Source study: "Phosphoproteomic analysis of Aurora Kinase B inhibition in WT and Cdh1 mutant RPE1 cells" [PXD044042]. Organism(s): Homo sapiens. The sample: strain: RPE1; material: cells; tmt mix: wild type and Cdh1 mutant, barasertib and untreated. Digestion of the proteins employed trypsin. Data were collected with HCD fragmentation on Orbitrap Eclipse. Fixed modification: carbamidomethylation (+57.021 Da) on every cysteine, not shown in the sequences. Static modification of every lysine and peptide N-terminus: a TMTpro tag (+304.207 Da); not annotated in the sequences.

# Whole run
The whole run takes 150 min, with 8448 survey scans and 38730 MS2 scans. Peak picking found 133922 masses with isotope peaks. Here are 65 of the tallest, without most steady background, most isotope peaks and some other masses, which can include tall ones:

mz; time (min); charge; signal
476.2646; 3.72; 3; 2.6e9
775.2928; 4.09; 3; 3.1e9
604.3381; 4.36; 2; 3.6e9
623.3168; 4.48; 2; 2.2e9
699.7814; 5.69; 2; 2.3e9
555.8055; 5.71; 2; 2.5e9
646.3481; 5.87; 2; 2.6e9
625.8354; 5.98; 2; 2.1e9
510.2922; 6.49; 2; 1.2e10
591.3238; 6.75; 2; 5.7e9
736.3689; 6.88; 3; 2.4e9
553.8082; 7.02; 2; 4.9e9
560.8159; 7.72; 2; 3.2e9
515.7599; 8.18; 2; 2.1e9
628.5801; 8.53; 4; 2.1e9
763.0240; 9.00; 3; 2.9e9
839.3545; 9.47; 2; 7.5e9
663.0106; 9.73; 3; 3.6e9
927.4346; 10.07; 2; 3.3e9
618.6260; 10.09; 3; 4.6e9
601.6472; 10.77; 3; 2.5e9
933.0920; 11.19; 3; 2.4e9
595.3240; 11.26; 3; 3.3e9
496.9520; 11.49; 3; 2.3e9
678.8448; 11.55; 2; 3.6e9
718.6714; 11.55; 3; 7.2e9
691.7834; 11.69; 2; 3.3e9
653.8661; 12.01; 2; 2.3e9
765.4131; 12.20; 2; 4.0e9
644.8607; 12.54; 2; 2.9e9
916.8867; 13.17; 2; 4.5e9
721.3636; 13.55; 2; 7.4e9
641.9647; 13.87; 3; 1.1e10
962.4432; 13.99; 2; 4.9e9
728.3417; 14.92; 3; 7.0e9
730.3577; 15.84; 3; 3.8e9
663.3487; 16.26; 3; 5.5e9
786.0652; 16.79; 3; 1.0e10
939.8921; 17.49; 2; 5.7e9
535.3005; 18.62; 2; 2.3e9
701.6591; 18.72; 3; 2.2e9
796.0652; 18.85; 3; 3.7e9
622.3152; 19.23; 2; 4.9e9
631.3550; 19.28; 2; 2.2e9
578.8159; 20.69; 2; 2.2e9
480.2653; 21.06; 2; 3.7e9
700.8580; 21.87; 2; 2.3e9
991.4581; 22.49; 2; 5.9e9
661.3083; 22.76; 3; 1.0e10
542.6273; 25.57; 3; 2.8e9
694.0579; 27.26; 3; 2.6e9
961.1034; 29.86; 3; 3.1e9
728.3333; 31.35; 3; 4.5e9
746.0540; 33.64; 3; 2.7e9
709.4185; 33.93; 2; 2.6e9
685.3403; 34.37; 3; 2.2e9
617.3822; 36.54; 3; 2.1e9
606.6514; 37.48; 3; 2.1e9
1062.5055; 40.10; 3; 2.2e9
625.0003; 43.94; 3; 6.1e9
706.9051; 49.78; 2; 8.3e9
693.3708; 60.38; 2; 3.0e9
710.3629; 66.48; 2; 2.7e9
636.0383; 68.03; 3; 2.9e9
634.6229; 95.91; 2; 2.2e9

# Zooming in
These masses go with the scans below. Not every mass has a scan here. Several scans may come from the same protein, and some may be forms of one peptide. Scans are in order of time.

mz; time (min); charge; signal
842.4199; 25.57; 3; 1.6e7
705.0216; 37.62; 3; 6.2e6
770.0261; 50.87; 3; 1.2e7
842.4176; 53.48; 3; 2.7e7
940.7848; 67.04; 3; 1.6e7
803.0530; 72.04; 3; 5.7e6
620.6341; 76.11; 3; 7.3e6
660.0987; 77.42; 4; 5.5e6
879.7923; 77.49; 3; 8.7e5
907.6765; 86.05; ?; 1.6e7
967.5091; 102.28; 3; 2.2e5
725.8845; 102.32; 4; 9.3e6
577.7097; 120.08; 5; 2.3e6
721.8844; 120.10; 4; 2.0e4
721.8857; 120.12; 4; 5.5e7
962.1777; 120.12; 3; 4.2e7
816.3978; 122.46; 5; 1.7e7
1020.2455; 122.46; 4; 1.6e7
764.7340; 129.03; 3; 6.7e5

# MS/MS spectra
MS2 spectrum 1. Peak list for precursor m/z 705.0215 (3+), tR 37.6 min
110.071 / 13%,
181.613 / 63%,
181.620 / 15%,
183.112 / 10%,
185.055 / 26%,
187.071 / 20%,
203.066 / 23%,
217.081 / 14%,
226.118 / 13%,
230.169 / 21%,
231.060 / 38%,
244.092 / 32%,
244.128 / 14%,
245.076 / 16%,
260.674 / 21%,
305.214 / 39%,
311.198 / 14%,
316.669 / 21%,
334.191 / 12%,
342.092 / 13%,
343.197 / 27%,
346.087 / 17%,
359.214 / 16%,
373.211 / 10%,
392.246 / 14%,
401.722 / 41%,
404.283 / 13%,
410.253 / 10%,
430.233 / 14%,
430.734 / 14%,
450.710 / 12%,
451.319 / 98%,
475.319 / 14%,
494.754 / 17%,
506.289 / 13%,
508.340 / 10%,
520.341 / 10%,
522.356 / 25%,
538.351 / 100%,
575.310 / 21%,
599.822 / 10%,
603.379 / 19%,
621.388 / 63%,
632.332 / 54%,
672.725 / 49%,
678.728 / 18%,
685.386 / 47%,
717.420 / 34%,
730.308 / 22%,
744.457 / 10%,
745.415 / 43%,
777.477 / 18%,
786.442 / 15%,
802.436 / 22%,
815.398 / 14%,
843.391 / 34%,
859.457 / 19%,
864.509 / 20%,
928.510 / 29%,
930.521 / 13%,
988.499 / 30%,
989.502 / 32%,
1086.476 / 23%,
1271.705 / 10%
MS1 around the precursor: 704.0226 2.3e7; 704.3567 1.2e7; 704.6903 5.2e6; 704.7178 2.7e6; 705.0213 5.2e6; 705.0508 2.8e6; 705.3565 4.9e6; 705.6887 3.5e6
Assignment: SNS(+79.97)GLGGEVSGVM(+15.99)SK
Estimated confidence: 99%
Source protein: LIM domain-containing protein 1 (LIMD1, Q9UGP4)
Fragment matches: y1 +K 451.319 | y2 +S 538.351 | y3 +M(+15.99) 685.386 | y3^2 343.197 | y6 +SGV 928.510 | b1 +S 392.246 | b2 +N 506.289 | b4 +S(+79.97)G 730.308 | b5 +L 843.391 | b8 +GGE 1086.476 | y2-18 520.341 | y2-18^2 260.674 | y3-64 621.388 | y3-64^2 311.198 | y3-18^2 334.191 | y5-64 777.477 | y6-64 864.509 | b3-98 575.310 | b4-98 632.332 | b5-98 745.415 | b6-98 802.436 | b7-98 859.457 | b8-98 988.499 | a5 815.398 | internal-GE 187.071 | internal-VSG-18 226.118 | internal-GGE 244.092 | internal-VSG 244.128 | tag ion 305.214 | b8-98 M+1 989.502

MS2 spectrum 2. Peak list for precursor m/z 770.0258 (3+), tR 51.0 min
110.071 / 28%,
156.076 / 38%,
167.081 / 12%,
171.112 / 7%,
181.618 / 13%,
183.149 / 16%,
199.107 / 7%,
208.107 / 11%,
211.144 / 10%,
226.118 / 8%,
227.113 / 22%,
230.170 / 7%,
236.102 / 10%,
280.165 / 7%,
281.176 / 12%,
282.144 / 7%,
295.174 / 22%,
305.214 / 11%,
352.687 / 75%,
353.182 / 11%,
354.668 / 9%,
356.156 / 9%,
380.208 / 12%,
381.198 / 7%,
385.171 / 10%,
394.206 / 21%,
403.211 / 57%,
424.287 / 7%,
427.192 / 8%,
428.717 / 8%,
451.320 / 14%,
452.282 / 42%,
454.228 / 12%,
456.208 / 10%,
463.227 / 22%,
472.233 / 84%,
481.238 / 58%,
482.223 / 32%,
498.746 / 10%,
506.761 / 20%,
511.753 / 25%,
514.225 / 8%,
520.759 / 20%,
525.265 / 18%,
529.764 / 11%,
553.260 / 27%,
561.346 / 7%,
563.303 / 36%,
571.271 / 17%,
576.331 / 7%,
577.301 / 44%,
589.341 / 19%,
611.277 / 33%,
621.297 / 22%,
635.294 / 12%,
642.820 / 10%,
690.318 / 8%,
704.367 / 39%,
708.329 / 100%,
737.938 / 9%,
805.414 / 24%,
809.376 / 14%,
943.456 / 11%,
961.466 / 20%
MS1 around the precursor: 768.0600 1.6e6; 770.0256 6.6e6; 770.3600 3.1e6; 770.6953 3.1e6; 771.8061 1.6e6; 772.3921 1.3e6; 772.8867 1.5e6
Assignment: FHDTSS(+79.97)PLMVTPPSAEAH
Estimated confidence: 75%
Runners-up: FHDTS(+79.97)SPLMVTPPSAEAH - 20%
Source protein: Epidermal growth factor receptor substrate 15-like 1 (EPS15L1, Q9UBC2)
Fragment matches under the best match: y1 +H 156.076 | y2 +A 227.113 | y3 +E 356.156 | y4 +A 427.192 | y5 +S 514.225 | y6 +P 611.277 | y7 +P 708.329 | y7^2 354.668 | y8 +T 809.376 | b1 +F 452.282 | b2 +H 589.341 | b2^2 295.174 | b3 +D 704.367 | b3^2 352.687 | b4 +T 805.414 | b4^2 403.211 | b8^2 635.294 | y7-18 690.318 | b4-18^2 394.206 | b6-98 961.466 | b6-98^2 481.238 | b7-98^2 529.764 | a1 424.287 | a2 561.346 | internal-TP-28 171.112 | internal-PL-28 183.149 | internal-TP 199.107 | internal-PL 211.144 | internal-PPS 282.144 | internal-PPSA 353.182 | internal-PSAE 385.171 | internal-PSAEA 456.208 | internal-PPSAE 482.223 | internal-PPSAEA 553.260 | immonium H 110.071 | tag ion 305.214

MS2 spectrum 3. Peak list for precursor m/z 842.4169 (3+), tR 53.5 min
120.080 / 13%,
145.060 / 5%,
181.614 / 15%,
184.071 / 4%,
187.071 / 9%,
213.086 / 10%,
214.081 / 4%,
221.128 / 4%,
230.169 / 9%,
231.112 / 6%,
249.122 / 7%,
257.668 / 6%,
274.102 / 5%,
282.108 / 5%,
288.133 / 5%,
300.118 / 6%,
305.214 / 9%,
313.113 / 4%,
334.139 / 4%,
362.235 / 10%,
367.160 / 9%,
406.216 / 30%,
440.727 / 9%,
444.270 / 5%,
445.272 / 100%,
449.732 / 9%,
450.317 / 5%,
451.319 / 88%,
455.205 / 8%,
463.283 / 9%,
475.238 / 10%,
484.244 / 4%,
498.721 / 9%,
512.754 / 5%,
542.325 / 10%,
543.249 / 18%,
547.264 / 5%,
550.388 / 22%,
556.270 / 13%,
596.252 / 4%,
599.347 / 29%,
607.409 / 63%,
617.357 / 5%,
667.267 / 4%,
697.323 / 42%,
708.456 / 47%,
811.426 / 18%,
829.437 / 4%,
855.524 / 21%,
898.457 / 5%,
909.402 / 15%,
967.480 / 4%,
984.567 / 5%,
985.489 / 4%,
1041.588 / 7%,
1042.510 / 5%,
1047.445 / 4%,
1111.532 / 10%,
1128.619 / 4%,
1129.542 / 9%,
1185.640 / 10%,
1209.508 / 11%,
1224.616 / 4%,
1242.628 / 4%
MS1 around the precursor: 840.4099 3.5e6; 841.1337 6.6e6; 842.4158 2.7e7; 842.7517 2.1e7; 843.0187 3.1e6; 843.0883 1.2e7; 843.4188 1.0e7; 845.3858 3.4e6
Assignment: GT(+79.97)PGPDSSGSLGSGEFTGVK
Estimated confidence: 99%
Source protein: Epidermal growth factor receptor substrate 15-like 1 (EPS15L1, Q9UBC2)
Fragment matches: y1 +K 451.319 | y2 +V 550.388 | y3 +G 607.409 | y4 +T 708.456 | y5 +F 855.524 | y6 +E 984.567 | y7 +G 1041.588 | y8 +S 1128.619 | y9 +G 1185.640 | b1 +G 362.235 | b2 +T(+79.97) 543.249 | b4 +PG 697.323 | b6 +PD 909.402 | b2-98 445.272 | b3-98 542.325 | b4-98 599.347 | b6-98 811.426 | b7-98 898.457 | b8-98 985.489 | b9-98 1042.510 | b10-98 1129.542 | b10-18 1209.508 | b11-98 1242.628 | internal-SG 145.060 | internal-GE 187.071 | internal-PD 213.086 | internal-FT-28 221.128 | internal-FT-18 231.112 | internal-FT 249.122 | internal-SGE 274.102 | internal-PDS-18 282.108 | internal-PDS 300.118 | internal-GEF 334.139 | internal-PGPD 367.160 | immonium F 120.080 | tag ion 305.214

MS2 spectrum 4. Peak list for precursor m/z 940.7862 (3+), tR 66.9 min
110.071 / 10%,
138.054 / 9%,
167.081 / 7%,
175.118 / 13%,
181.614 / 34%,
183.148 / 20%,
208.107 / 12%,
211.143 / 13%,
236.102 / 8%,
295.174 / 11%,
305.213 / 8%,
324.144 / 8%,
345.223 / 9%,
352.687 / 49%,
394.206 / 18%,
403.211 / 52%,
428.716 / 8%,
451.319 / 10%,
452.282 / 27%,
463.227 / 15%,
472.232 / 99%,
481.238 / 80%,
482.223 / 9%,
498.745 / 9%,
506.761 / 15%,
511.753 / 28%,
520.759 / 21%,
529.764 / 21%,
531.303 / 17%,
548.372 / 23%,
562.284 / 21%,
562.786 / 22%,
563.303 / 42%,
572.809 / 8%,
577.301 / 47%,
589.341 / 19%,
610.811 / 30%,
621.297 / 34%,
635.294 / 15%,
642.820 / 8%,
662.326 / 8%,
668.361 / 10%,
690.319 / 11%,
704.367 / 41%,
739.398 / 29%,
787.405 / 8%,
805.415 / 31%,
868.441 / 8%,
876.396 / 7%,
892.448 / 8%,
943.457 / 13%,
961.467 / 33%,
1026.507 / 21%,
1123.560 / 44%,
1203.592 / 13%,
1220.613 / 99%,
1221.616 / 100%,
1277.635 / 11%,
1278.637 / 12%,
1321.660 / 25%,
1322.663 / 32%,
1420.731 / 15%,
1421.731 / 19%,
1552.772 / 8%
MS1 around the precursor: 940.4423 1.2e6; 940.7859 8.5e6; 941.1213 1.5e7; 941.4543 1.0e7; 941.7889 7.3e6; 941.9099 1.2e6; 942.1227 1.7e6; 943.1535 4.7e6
Assignment: FHDTSS(+79.97)PLMVTPPSAEAHWAVR
Estimated confidence: 98%
Source protein: Epidermal growth factor receptor substrate 15-like 1 (EPS15L1, Q9UBC2)
Fragment matches: y1 +R 175.118 | y3 +AV 345.223 | y4 +W 531.303 | y5 +H 668.361 | y6 +A 739.398 | y7 +E 868.441 | y9 +SA 1026.507 | y10 +P 1123.560 | y10^2 562.284 | y11 +P 1220.613 | y11^2 610.811 | y12 +T 1321.660 | y13 +V 1420.731 | b1 +F 452.282 | b2 +H 589.341 | b2^2 295.174 | b3 +D 704.367 | b3^2 352.687 | b4 +T 805.415 | b4^2 403.211 | b5 +S 892.448 | b8^2 +S(+79.97)PL 635.294 | y11-17 1203.592 | b4-18 787.405 | b4-18^2 394.206 | b6-98 961.467 | b6-98^2 481.238 | b7-98^2 529.764 | internal-PL-28 183.148 | internal-PL 211.143 | internal-HW 324.144 | internal-PPSAE 482.223 | immonium H 110.071 | tag ion 305.213 | y10^2 M+1 562.786 | y11 M+1 1221.616 | y12 M+1 1322.663 | y13 M+1 1421.731

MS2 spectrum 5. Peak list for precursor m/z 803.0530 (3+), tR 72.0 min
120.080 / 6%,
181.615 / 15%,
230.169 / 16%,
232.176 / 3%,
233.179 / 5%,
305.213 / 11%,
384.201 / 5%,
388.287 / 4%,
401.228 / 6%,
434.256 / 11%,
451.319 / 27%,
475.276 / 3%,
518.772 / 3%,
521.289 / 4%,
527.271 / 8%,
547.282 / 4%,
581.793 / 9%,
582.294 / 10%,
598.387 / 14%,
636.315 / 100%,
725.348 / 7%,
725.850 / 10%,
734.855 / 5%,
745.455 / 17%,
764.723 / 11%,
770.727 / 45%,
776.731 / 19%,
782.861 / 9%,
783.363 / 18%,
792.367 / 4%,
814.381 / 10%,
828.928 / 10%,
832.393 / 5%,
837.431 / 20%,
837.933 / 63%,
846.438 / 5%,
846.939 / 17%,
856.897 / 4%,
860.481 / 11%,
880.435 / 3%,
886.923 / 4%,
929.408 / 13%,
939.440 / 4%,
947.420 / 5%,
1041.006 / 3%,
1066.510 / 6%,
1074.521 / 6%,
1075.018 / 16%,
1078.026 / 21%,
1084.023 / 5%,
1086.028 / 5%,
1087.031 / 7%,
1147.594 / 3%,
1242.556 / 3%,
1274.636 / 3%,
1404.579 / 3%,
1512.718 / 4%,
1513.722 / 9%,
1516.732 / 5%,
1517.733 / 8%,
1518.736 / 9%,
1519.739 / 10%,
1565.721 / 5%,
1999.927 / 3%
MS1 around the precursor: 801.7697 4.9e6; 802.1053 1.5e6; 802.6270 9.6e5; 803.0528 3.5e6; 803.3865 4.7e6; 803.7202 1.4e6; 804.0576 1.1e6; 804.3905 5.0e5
Assignment: ESDPFRGS(+79.97)ATDDFFK
Estimated confidence: 99%
Source protein: Epidermal growth factor receptor substrate 15-like 1 (EPS15L1, Q9UBC2)
Fragment matches: y1 +K 451.319 | y2 +F 598.387 | y3 +F 745.455 | y4 +D 860.481 | y7 +ATD 1147.594 | b1 +E 434.256 | b2 +S 521.289 | b3 +D 636.315 | b5 +PF 880.435 | b6^2 +R 518.772 | b7^2 +G 547.282 | y12-98^2 837.431 | b8-18 1242.556 | b8-98^2 581.793 | b11-98^2 725.348 | b12-98^2 782.861 | internal-PFR 401.228 | immonium F 120.080 | tag ion 305.213 | b8-98^2 M+1 582.294 | b11-98^2 M+1 725.850

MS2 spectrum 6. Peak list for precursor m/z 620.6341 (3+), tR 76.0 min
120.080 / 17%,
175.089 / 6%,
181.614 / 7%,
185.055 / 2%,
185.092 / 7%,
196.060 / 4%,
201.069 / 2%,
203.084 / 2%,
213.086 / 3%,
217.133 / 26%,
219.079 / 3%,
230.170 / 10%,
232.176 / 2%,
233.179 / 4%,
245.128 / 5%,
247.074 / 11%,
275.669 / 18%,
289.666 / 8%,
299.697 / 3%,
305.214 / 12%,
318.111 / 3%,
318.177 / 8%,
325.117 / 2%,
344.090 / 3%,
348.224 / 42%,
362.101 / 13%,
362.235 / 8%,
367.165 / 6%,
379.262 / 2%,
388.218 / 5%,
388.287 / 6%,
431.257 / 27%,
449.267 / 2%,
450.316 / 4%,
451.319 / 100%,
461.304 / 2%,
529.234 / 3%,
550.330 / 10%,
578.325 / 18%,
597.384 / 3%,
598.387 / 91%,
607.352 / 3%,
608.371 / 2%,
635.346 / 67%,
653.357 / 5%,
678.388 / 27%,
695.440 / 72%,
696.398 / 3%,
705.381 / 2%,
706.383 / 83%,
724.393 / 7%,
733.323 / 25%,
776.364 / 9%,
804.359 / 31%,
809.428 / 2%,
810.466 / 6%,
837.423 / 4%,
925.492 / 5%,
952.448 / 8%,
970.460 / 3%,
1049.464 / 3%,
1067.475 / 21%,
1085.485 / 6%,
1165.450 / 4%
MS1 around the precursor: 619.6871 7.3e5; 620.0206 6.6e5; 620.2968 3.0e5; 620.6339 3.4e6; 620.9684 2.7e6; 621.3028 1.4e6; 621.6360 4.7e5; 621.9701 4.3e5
Assignment: GS(+79.97)FGAMDDPFK
Estimated confidence: 99%
Source protein: Epidermal growth factor receptor substrate 15-like 1 (EPS15L1, Q9UBC2)
Fragment matches: y1 +K 451.319 | y2 +F 598.387 | y2^2 299.697 | y3 +P 695.440 | y3^2 348.224 | y4 +D 810.466 | y5 +D 925.492 | b1 +G 362.235 | b2 +S(+79.97) 529.234 | b4 +FG 733.323 | b5 +A 804.359 | b8 +MDD 1165.450 | b2-98 431.257 | b3-98 578.325 | b4-98 635.346 | b5-98 706.383 | b6-98 837.423 | b7-98 952.448 | b8-98 1067.475 | a5 776.364 | internal-AM-28 175.089 | internal-DP-28 185.092 | internal-AM 203.084 | internal-DP 213.086 | internal-PF-28 217.133 | internal-MD-28 219.079 | internal-PF 245.128 | internal-MD 247.074 | internal-AMD 318.111 | internal-MDD 362.101 | immonium F 120.080 | tag ion 305.214

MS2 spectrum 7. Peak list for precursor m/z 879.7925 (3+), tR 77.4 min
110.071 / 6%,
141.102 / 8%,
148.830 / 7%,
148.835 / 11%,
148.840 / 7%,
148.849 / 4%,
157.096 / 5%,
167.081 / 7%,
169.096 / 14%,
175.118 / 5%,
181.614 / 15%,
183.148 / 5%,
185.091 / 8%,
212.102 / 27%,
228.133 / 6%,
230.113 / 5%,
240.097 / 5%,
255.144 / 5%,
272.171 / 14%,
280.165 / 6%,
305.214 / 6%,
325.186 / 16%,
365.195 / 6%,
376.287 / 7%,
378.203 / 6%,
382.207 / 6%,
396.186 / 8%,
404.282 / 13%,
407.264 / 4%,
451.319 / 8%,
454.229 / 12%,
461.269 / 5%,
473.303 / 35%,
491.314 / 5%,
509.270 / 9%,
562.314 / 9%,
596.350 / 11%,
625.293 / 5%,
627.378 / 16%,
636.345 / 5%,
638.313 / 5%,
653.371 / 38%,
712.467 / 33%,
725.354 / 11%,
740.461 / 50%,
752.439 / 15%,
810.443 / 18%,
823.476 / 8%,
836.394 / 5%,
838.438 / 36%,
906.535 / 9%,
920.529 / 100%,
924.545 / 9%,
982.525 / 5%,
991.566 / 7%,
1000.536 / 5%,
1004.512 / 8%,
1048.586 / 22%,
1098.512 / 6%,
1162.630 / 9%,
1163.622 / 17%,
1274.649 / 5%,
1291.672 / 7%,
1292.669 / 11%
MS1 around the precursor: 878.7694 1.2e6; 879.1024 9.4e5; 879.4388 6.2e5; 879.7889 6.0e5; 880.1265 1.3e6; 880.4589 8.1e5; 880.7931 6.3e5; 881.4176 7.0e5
Assignment: VS(+79.97)PGLPSPNLENGAPAVGPVQPR
Estimated confidence: 99%
Source protein: LIM domain-containing protein 1 (LIMD1, Q9UGP4)
Fragment matches: y1 +R 175.118 | y2 +P 272.171 | y5 +PVQ 596.350 | y6 +G 653.371 | y7 +V 752.439 | y8 +A 823.476 | y9 +P 920.529 | y10 +A 991.566 | y11 +G 1048.586 | y12 +N 1162.630 | y13 +E 1291.672 | b1 +V 404.282 | b4 +S(+79.97)PG 725.354 | b5 +L 838.438 | y2-17 255.144 | y6-17 636.345 | y13-17 1274.649 | b2-98 473.303 | b4-98 627.378 | b5-98 740.461 | b7-98 924.545 | b7-18 1004.512 | a1 376.287 | a5 810.443 | internal-AP-28 141.102 | internal-VG 157.096 | internal-PS-18 167.081 | internal-AP 169.096 | internal-PS 185.091 | internal-PN 212.102 | internal-NL 228.133 | internal-PNL 325.186 | internal-GPVQ 382.207 | internal-PSPN 396.186 | internal-PNLE 454.229 | internal-PSPNL 509.270 | internal-PNLENG 625.293 | internal-PSPNLE 638.313 | tag ion 305.214

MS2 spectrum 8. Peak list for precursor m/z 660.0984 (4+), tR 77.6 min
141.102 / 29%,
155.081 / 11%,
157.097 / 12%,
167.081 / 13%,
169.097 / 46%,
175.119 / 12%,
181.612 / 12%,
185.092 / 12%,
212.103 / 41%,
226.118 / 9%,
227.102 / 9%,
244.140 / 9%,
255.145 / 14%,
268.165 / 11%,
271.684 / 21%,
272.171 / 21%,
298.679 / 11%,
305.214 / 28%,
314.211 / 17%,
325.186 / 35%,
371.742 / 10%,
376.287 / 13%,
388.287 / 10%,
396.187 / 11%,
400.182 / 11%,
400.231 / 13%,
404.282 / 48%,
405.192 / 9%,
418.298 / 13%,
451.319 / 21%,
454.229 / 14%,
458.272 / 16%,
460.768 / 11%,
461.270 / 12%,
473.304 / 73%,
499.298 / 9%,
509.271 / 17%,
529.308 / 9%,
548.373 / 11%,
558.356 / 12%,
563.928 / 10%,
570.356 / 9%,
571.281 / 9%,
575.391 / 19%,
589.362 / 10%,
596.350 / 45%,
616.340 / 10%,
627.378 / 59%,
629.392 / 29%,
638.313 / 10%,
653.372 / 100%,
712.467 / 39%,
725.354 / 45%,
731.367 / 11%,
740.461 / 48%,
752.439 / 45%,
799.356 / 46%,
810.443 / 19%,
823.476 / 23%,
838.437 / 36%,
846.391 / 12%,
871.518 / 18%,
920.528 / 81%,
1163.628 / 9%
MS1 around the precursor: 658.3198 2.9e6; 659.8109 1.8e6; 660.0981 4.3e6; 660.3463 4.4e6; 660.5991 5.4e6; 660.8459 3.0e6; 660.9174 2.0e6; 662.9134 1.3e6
The same neutral mass as scan 7, in a different charge state and at about the same time. Recurring here: scan 7's b5, y1, y2, y5, y6, y7, y8 and y9.
Assignment: VS(+79.97)PGLPSPNLENGAPAVGPVQPR
Estimated confidence: 99%
Source protein: LIM domain-containing protein 1 (LIMD1, Q9UGP4)
Fragment matches: y1 +R 175.119 | y2 +P 272.171 | y3 +Q 400.231 | y4 +V 499.298 | y5 +P 596.350 | y5^2 298.679 | y6 +G 653.372 | y7 +V 752.439 | y8 +A 823.476 | y9 +P 920.528 | y9^2 460.768 | b1 +V 404.282 | b2 +S(+79.97) 571.281 | b4 +PG 725.354 | b5 +L 838.437 | y2-17 255.145 | b2-98 473.304 | b3-98 570.356 | b4-98 627.378 | b5-98 740.461 | a1 376.287 | a5 810.443 | internal-AP-28 141.102 | internal-PG 155.081 | internal-VG 157.097 | internal-PS-18 167.081 | internal-AP 169.097 | internal-PS 185.092 | internal-PN 212.103 | internal-QP 226.118 | internal-PGL 268.165 | internal-PNL 325.186 | internal-PSPN 396.187 | internal-PNLE 454.229 | internal-PSPNL 509.271 | internal-PSPNLE 638.313 | tag ion 305.214 | y9^2 M+1 461.270

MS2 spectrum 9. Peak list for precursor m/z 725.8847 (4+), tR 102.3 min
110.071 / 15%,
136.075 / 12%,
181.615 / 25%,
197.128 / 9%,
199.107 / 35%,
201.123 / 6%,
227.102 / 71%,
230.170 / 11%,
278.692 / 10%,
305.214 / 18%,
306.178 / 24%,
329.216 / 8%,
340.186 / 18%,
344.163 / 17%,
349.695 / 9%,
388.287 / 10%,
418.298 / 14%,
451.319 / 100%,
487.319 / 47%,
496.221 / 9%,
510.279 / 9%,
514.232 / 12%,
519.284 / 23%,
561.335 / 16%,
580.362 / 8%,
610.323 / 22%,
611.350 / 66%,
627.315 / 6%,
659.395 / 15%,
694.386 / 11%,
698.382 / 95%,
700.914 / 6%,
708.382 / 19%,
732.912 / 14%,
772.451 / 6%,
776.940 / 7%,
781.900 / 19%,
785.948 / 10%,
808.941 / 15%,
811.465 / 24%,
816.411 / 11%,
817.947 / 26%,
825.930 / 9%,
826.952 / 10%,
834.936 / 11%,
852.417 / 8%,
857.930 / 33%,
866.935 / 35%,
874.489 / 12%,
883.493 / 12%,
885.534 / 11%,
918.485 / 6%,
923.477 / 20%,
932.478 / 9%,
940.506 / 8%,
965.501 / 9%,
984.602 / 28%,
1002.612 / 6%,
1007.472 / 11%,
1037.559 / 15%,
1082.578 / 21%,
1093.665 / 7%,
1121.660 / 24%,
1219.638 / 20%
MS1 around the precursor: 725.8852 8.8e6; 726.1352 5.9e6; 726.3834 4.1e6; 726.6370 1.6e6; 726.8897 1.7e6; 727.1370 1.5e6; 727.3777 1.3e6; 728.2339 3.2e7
Assignment: LS(+79.97)PTSLVHPVM(+15.99)STLPELSCK
Estimated confidence: 98%
Source protein: LIM domain-containing protein 1 (LIMD1, Q9UGP4)
Fragment matches: y1 +K 451.319 | y2 +C 611.350 | y2^2 306.178 | y3 +S 698.382 | y3^2 349.695 | y4 +L 811.465 | y5 +E 940.506 | y6 +P 1037.559 | y6^2 519.284 | b1 +L 418.298 | b7 1082.578 | b8 +H 1219.638 | b8^2 610.323 | b10^2 +PV 708.382 | b11^2 +M(+15.99) 781.900 | b14^2 +STL 932.478 | y5-17 923.477 | y6-18^2 510.279 | b2-98 487.319 | b5-98 772.451 | b5-18 852.417 | b6-98 885.534 | b6-18 965.501 | b7-98 984.602 | b8-98 1121.660 | b8-98^2 561.335 | b10-98^2 659.395 | b11-98^2 732.912 | b12-18^2 816.411 | b13-98^2 826.952 | b13-18^2 866.935 | b14-98^2 883.493 | internal-PV 197.128 | internal-PT 199.107 | internal-SL 201.123 | internal-PE 227.102 | internal-LPE 340.186 | internal-PVM(+15.99) 344.163 | immonium H 110.071 | tag ion 305.214

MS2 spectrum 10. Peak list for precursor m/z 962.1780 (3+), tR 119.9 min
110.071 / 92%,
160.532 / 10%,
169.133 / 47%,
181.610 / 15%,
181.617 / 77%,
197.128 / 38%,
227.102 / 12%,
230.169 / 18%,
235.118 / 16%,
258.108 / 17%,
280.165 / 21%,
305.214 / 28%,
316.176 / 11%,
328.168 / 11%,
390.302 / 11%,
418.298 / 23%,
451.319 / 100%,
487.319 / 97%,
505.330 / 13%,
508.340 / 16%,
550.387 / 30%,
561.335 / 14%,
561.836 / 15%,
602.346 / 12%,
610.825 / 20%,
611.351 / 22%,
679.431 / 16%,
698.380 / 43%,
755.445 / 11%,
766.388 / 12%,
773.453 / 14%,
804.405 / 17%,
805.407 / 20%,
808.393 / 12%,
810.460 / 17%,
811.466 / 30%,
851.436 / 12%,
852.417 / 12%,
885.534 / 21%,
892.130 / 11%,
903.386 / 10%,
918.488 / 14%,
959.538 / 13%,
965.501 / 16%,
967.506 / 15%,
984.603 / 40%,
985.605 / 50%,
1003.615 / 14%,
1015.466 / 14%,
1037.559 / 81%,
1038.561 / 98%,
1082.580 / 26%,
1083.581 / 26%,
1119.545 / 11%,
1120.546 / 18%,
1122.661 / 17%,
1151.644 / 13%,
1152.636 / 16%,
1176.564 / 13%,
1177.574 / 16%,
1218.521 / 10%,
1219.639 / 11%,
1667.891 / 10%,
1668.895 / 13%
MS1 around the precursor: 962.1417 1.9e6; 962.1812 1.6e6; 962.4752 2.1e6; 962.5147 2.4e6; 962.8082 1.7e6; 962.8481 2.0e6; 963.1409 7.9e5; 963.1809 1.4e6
Compared with scan 9, the neutral mass is about 16.00 Da lighter. The peaks in common include that scan's b1, b7, b8, y1, y2, y3, y4 and y6.
Assignment: LS(+79.97)PTSLVHPVMSTLPELSCK
Estimated confidence: 50%
Runners-up: LSPT(+79.97)SLVHPVMSTLPELSCK - 40%
Source protein: LIM domain-containing protein 1 (LIMD1, Q9UGP4)
Fragment matches under the best match: y1 +K 451.319 | y2 +C 611.351 | y3 +S 698.380 | y4 +L 811.466 | y6 +PE 1037.559 | b1 +L 418.298 | b7 1082.580 | b8 +H 1219.639 | b2-98 487.319 | b5-18 852.417 | b6-98 885.534 | b6-18 965.501 | b7-98 984.603 | b8-98^2 561.335 | a1 390.302 | internal-PVM 328.168 | immonium H 110.071 | tag ion 305.214 | b8-98^2 M+1 561.836 | b7-98 M+1 985.605 | y6 M+1 1038.561 | b7 M+1 1083.581

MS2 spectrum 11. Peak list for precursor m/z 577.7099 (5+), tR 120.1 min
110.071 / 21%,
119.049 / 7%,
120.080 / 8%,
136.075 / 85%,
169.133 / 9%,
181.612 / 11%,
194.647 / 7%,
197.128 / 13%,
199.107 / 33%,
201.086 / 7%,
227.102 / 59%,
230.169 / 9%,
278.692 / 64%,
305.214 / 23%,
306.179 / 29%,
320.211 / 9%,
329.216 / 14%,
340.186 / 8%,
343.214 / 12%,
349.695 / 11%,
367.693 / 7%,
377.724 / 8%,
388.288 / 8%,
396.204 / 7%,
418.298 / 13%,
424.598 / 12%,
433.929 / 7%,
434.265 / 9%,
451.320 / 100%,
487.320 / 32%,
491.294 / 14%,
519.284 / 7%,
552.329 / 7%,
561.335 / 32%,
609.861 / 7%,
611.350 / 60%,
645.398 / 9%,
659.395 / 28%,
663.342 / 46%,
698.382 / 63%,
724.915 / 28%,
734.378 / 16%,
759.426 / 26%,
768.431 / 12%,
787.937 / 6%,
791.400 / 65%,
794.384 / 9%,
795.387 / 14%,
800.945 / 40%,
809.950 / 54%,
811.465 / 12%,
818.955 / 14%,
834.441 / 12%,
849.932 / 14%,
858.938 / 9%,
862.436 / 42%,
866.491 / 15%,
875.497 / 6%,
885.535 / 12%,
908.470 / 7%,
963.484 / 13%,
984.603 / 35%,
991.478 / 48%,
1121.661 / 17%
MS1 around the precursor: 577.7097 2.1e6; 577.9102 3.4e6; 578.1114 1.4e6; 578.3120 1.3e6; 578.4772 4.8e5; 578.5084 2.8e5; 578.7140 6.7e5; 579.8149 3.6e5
Against scan 9, the neutral mass is about 16.00 Da lighter. Recurring here: scan 9's b1, y1, y2, y2^2, y3, y3^2, y4 and y6^2.
Assignment: LS(+79.97)PTSLVHPVMSTLPELSCK
Estimated confidence: 95%
Source protein: LIM domain-containing protein 1 (LIMD1, Q9UGP4)
Fragment matches: y1 +K 451.320 | y2 +C 611.350 | y2^2 306.179 | y3 +S 698.382 | y3^2 349.695 | y4 +L 811.465 | y6^2 +PE 519.284 | b1 +L 418.298 | b2-98 487.320 | b6-98 885.535 | b7-98 984.603 | b8-98 1121.661 | b8-98^2 561.335 | b9-98^2 609.861 | b10-98^2 659.395 | b11-98^2 724.915 | b12-98^2 768.431 | b13-98^2 818.955 | b13-18^2 858.938 | b14-98^2 875.497 | internal-LPE 340.186 | immonium H 110.071 | tag ion 305.214

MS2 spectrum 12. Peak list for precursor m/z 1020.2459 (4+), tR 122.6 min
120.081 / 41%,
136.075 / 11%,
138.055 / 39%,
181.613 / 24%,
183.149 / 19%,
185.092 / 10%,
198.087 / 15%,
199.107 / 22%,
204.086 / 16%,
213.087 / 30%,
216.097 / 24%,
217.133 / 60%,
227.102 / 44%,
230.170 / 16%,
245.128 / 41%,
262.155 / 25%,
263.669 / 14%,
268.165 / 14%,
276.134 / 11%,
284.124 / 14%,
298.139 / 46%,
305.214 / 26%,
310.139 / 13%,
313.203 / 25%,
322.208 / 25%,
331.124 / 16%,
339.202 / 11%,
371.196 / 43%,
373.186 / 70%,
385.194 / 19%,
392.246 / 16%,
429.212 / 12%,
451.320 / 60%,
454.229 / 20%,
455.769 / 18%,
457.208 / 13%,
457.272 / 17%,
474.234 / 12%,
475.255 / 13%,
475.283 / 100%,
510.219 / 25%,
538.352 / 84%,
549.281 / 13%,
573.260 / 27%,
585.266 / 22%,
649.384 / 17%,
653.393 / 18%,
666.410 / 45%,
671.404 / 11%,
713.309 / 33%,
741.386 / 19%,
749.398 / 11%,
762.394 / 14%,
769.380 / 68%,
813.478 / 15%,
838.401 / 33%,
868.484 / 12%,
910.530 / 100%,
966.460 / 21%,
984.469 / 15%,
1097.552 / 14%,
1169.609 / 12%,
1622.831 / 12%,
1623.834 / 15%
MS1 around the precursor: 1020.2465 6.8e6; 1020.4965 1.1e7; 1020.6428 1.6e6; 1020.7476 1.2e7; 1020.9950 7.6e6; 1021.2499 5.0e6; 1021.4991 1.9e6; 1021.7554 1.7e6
Assignment: ST(+79.97)PVSQLGSADFPEAPDPFQPLGADSGDPFQSK
Estimated confidence: 90%
Source protein: Epidermal growth factor receptor substrate 15-like 1 (EPS15L1, Q9UBC2)
Fragment matches: y1 +K 451.320 | y2 +S 538.352 | y3 +Q 666.410 | y4 +F 813.478 | y5 +P 910.530 | y5^2 455.769 | y8 +SGD 1169.609 | y13 1622.831 | b1 +S 392.246 | b2 +T(+79.97) 573.260 | b4 +PV 769.380 | b6 +SQ 984.469 | b7 +L 1097.552 | y3-17 649.384 | b2-98 475.283 | b4-98 671.404 | b5-18 838.401 | b6-18 966.460 | a4 741.386 | internal-PD-28 185.092 | internal-SQ-18 198.087 | internal-PE-28 199.107 | internal-PD 213.087 | internal-SQ 216.097 | internal-FP-28 217.133 | internal-PE 227.102 | internal-FP 245.128 | internal-PLG 268.165 | internal-FQ 276.134 | internal-APD 284.124 | internal-PEA 298.139 | internal-PDP 310.139 | internal-GSAD 331.124 | internal-QPL 339.202 | internal-PFQ 373.186 | internal-PLGAD 454.229 | internal-PDPF 457.208 | internal-PEAPD 510.219 | internal-PDPFQ 585.266 | immonium F 120.081 | tag ion 305.214 | y13 M+1 1623.834

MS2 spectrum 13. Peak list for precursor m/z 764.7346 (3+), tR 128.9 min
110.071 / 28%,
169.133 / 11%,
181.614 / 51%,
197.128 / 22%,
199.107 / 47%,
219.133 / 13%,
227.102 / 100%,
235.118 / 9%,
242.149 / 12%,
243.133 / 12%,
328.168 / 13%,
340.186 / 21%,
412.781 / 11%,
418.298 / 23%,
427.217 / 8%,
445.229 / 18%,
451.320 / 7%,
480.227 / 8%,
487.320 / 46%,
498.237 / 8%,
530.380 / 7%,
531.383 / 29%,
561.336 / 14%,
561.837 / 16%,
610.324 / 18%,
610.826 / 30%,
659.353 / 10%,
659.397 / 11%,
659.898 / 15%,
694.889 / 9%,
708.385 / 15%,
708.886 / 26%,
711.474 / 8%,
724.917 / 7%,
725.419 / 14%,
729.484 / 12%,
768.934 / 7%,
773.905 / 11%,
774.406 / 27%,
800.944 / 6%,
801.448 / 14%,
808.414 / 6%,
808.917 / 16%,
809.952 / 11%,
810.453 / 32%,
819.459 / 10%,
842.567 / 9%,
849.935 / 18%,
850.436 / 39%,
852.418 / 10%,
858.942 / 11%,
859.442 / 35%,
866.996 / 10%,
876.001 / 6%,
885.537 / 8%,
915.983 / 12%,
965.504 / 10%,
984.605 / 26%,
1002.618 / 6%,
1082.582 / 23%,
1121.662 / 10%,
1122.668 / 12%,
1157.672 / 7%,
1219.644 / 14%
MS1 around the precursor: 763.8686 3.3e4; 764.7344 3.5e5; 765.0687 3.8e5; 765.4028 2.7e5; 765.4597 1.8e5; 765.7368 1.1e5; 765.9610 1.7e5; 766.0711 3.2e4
Against scan 9, this peptide measures about 608.33 Da lighter. Recurring here: that scan's b1, b7, b8, b8^2 and b10^2.
Assignment: LS(+79.97)PTSLVHPVMSTLPELS
Estimated confidence: 95%
Source protein: LIM domain-containing protein 1 (LIMD1, Q9UGP4)
Fragment matches: y2 +LS 219.133 | y4 +PE 445.229 | b1 +L 418.298 | b7 1082.582 | b8 +H 1219.644 | b8^2 610.324 | b10^2 +PV 708.385 | b11^2 +M 773.905 | y4-18 427.217 | b2-98 487.320 | b5-18 852.418 | b6-98 885.537 | b6-18 965.504 | b7-98 984.605 | b8-98 1121.662 | b8-98^2 561.336 | b10-98^2 659.397 | b11-98^2 724.917 | b12-18^2 808.414 | b13-18^2 858.942 | internal-PVM 328.168 | internal-LPE 340.186 | immonium H 110.071 | b8-98^2 M+1 561.837 | b10-98^2 M+1 659.898 | b8-98 M+1 1122.668

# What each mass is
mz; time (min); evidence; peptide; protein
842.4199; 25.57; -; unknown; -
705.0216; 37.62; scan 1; SNS(+79.97)GLGGEVSGVM(+15.99)SK; LIMD1
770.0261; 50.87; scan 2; FHDTSS(+79.97)PLMVTPPSAEAH (site uncertain); EPS15L1
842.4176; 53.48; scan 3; GT(+79.97)PGPDSSGSLGSGEFTGVK; EPS15L1
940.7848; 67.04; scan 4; FHDTSS(+79.97)PLMVTPPSAEAHWAVR; EPS15L1
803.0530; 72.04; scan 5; ESDPFRGS(+79.97)ATDDFFK; EPS15L1
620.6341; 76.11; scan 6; GS(+79.97)FGAMDDPFK; EPS15L1
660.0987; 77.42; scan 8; VS(+79.97)PGLPSPNLENGAPAVGPVQPR; LIMD1
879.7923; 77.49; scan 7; VS(+79.97)PGLPSPNLENGAPAVGPVQPR; LIMD1
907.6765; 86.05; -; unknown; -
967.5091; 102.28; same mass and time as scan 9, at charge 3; LS(+79.97)PTSLVHPVM(+15.99)STLPELSCK; LIMD1
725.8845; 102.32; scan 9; LS(+79.97)PTSLVHPVM(+15.99)STLPELSCK; LIMD1
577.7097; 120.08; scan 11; LS(+79.97)PTSLVHPVMSTLPELSCK; LIMD1
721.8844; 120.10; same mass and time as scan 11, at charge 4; LS(+79.97)PTSLVHPVMSTLPELSCK; LIMD1
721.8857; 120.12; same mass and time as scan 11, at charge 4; LS(+79.97)PTSLVHPVMSTLPELSCK; LIMD1
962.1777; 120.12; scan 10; LS(+79.97)PTSLVHPVMSTLPELSCK (site uncertain); LIMD1
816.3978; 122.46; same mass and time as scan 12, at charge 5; ST(+79.97)PVSQLGSADFPEAPDPFQPLGADSGDPFQSK; EPS15L1
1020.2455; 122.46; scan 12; ST(+79.97)PVSQLGSADFPEAPDPFQPLGADSGDPFQSK; EPS15L1
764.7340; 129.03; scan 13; LS(+79.97)PTSLVHPVMSTLPELS; LIMD1

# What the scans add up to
- Scans 1, 7, 8, 9, 10, 11 and 13: 4 peptides of LIM domain-containing protein 1 (LIMD1, Q9UGP4). These scans cover residues 271-293, 314-328 and 383-402 of its 676 residues.
- Scans 2, 3, 4, 5, 6 and 12: 6 peptides of Epidermal growth factor receptor substrate 15-like 1 (EPS15L1, Q9UBC2). These scans cover residues 103-124, 365-384, 592-602, 665-679 and 796-828 of its 864 residues.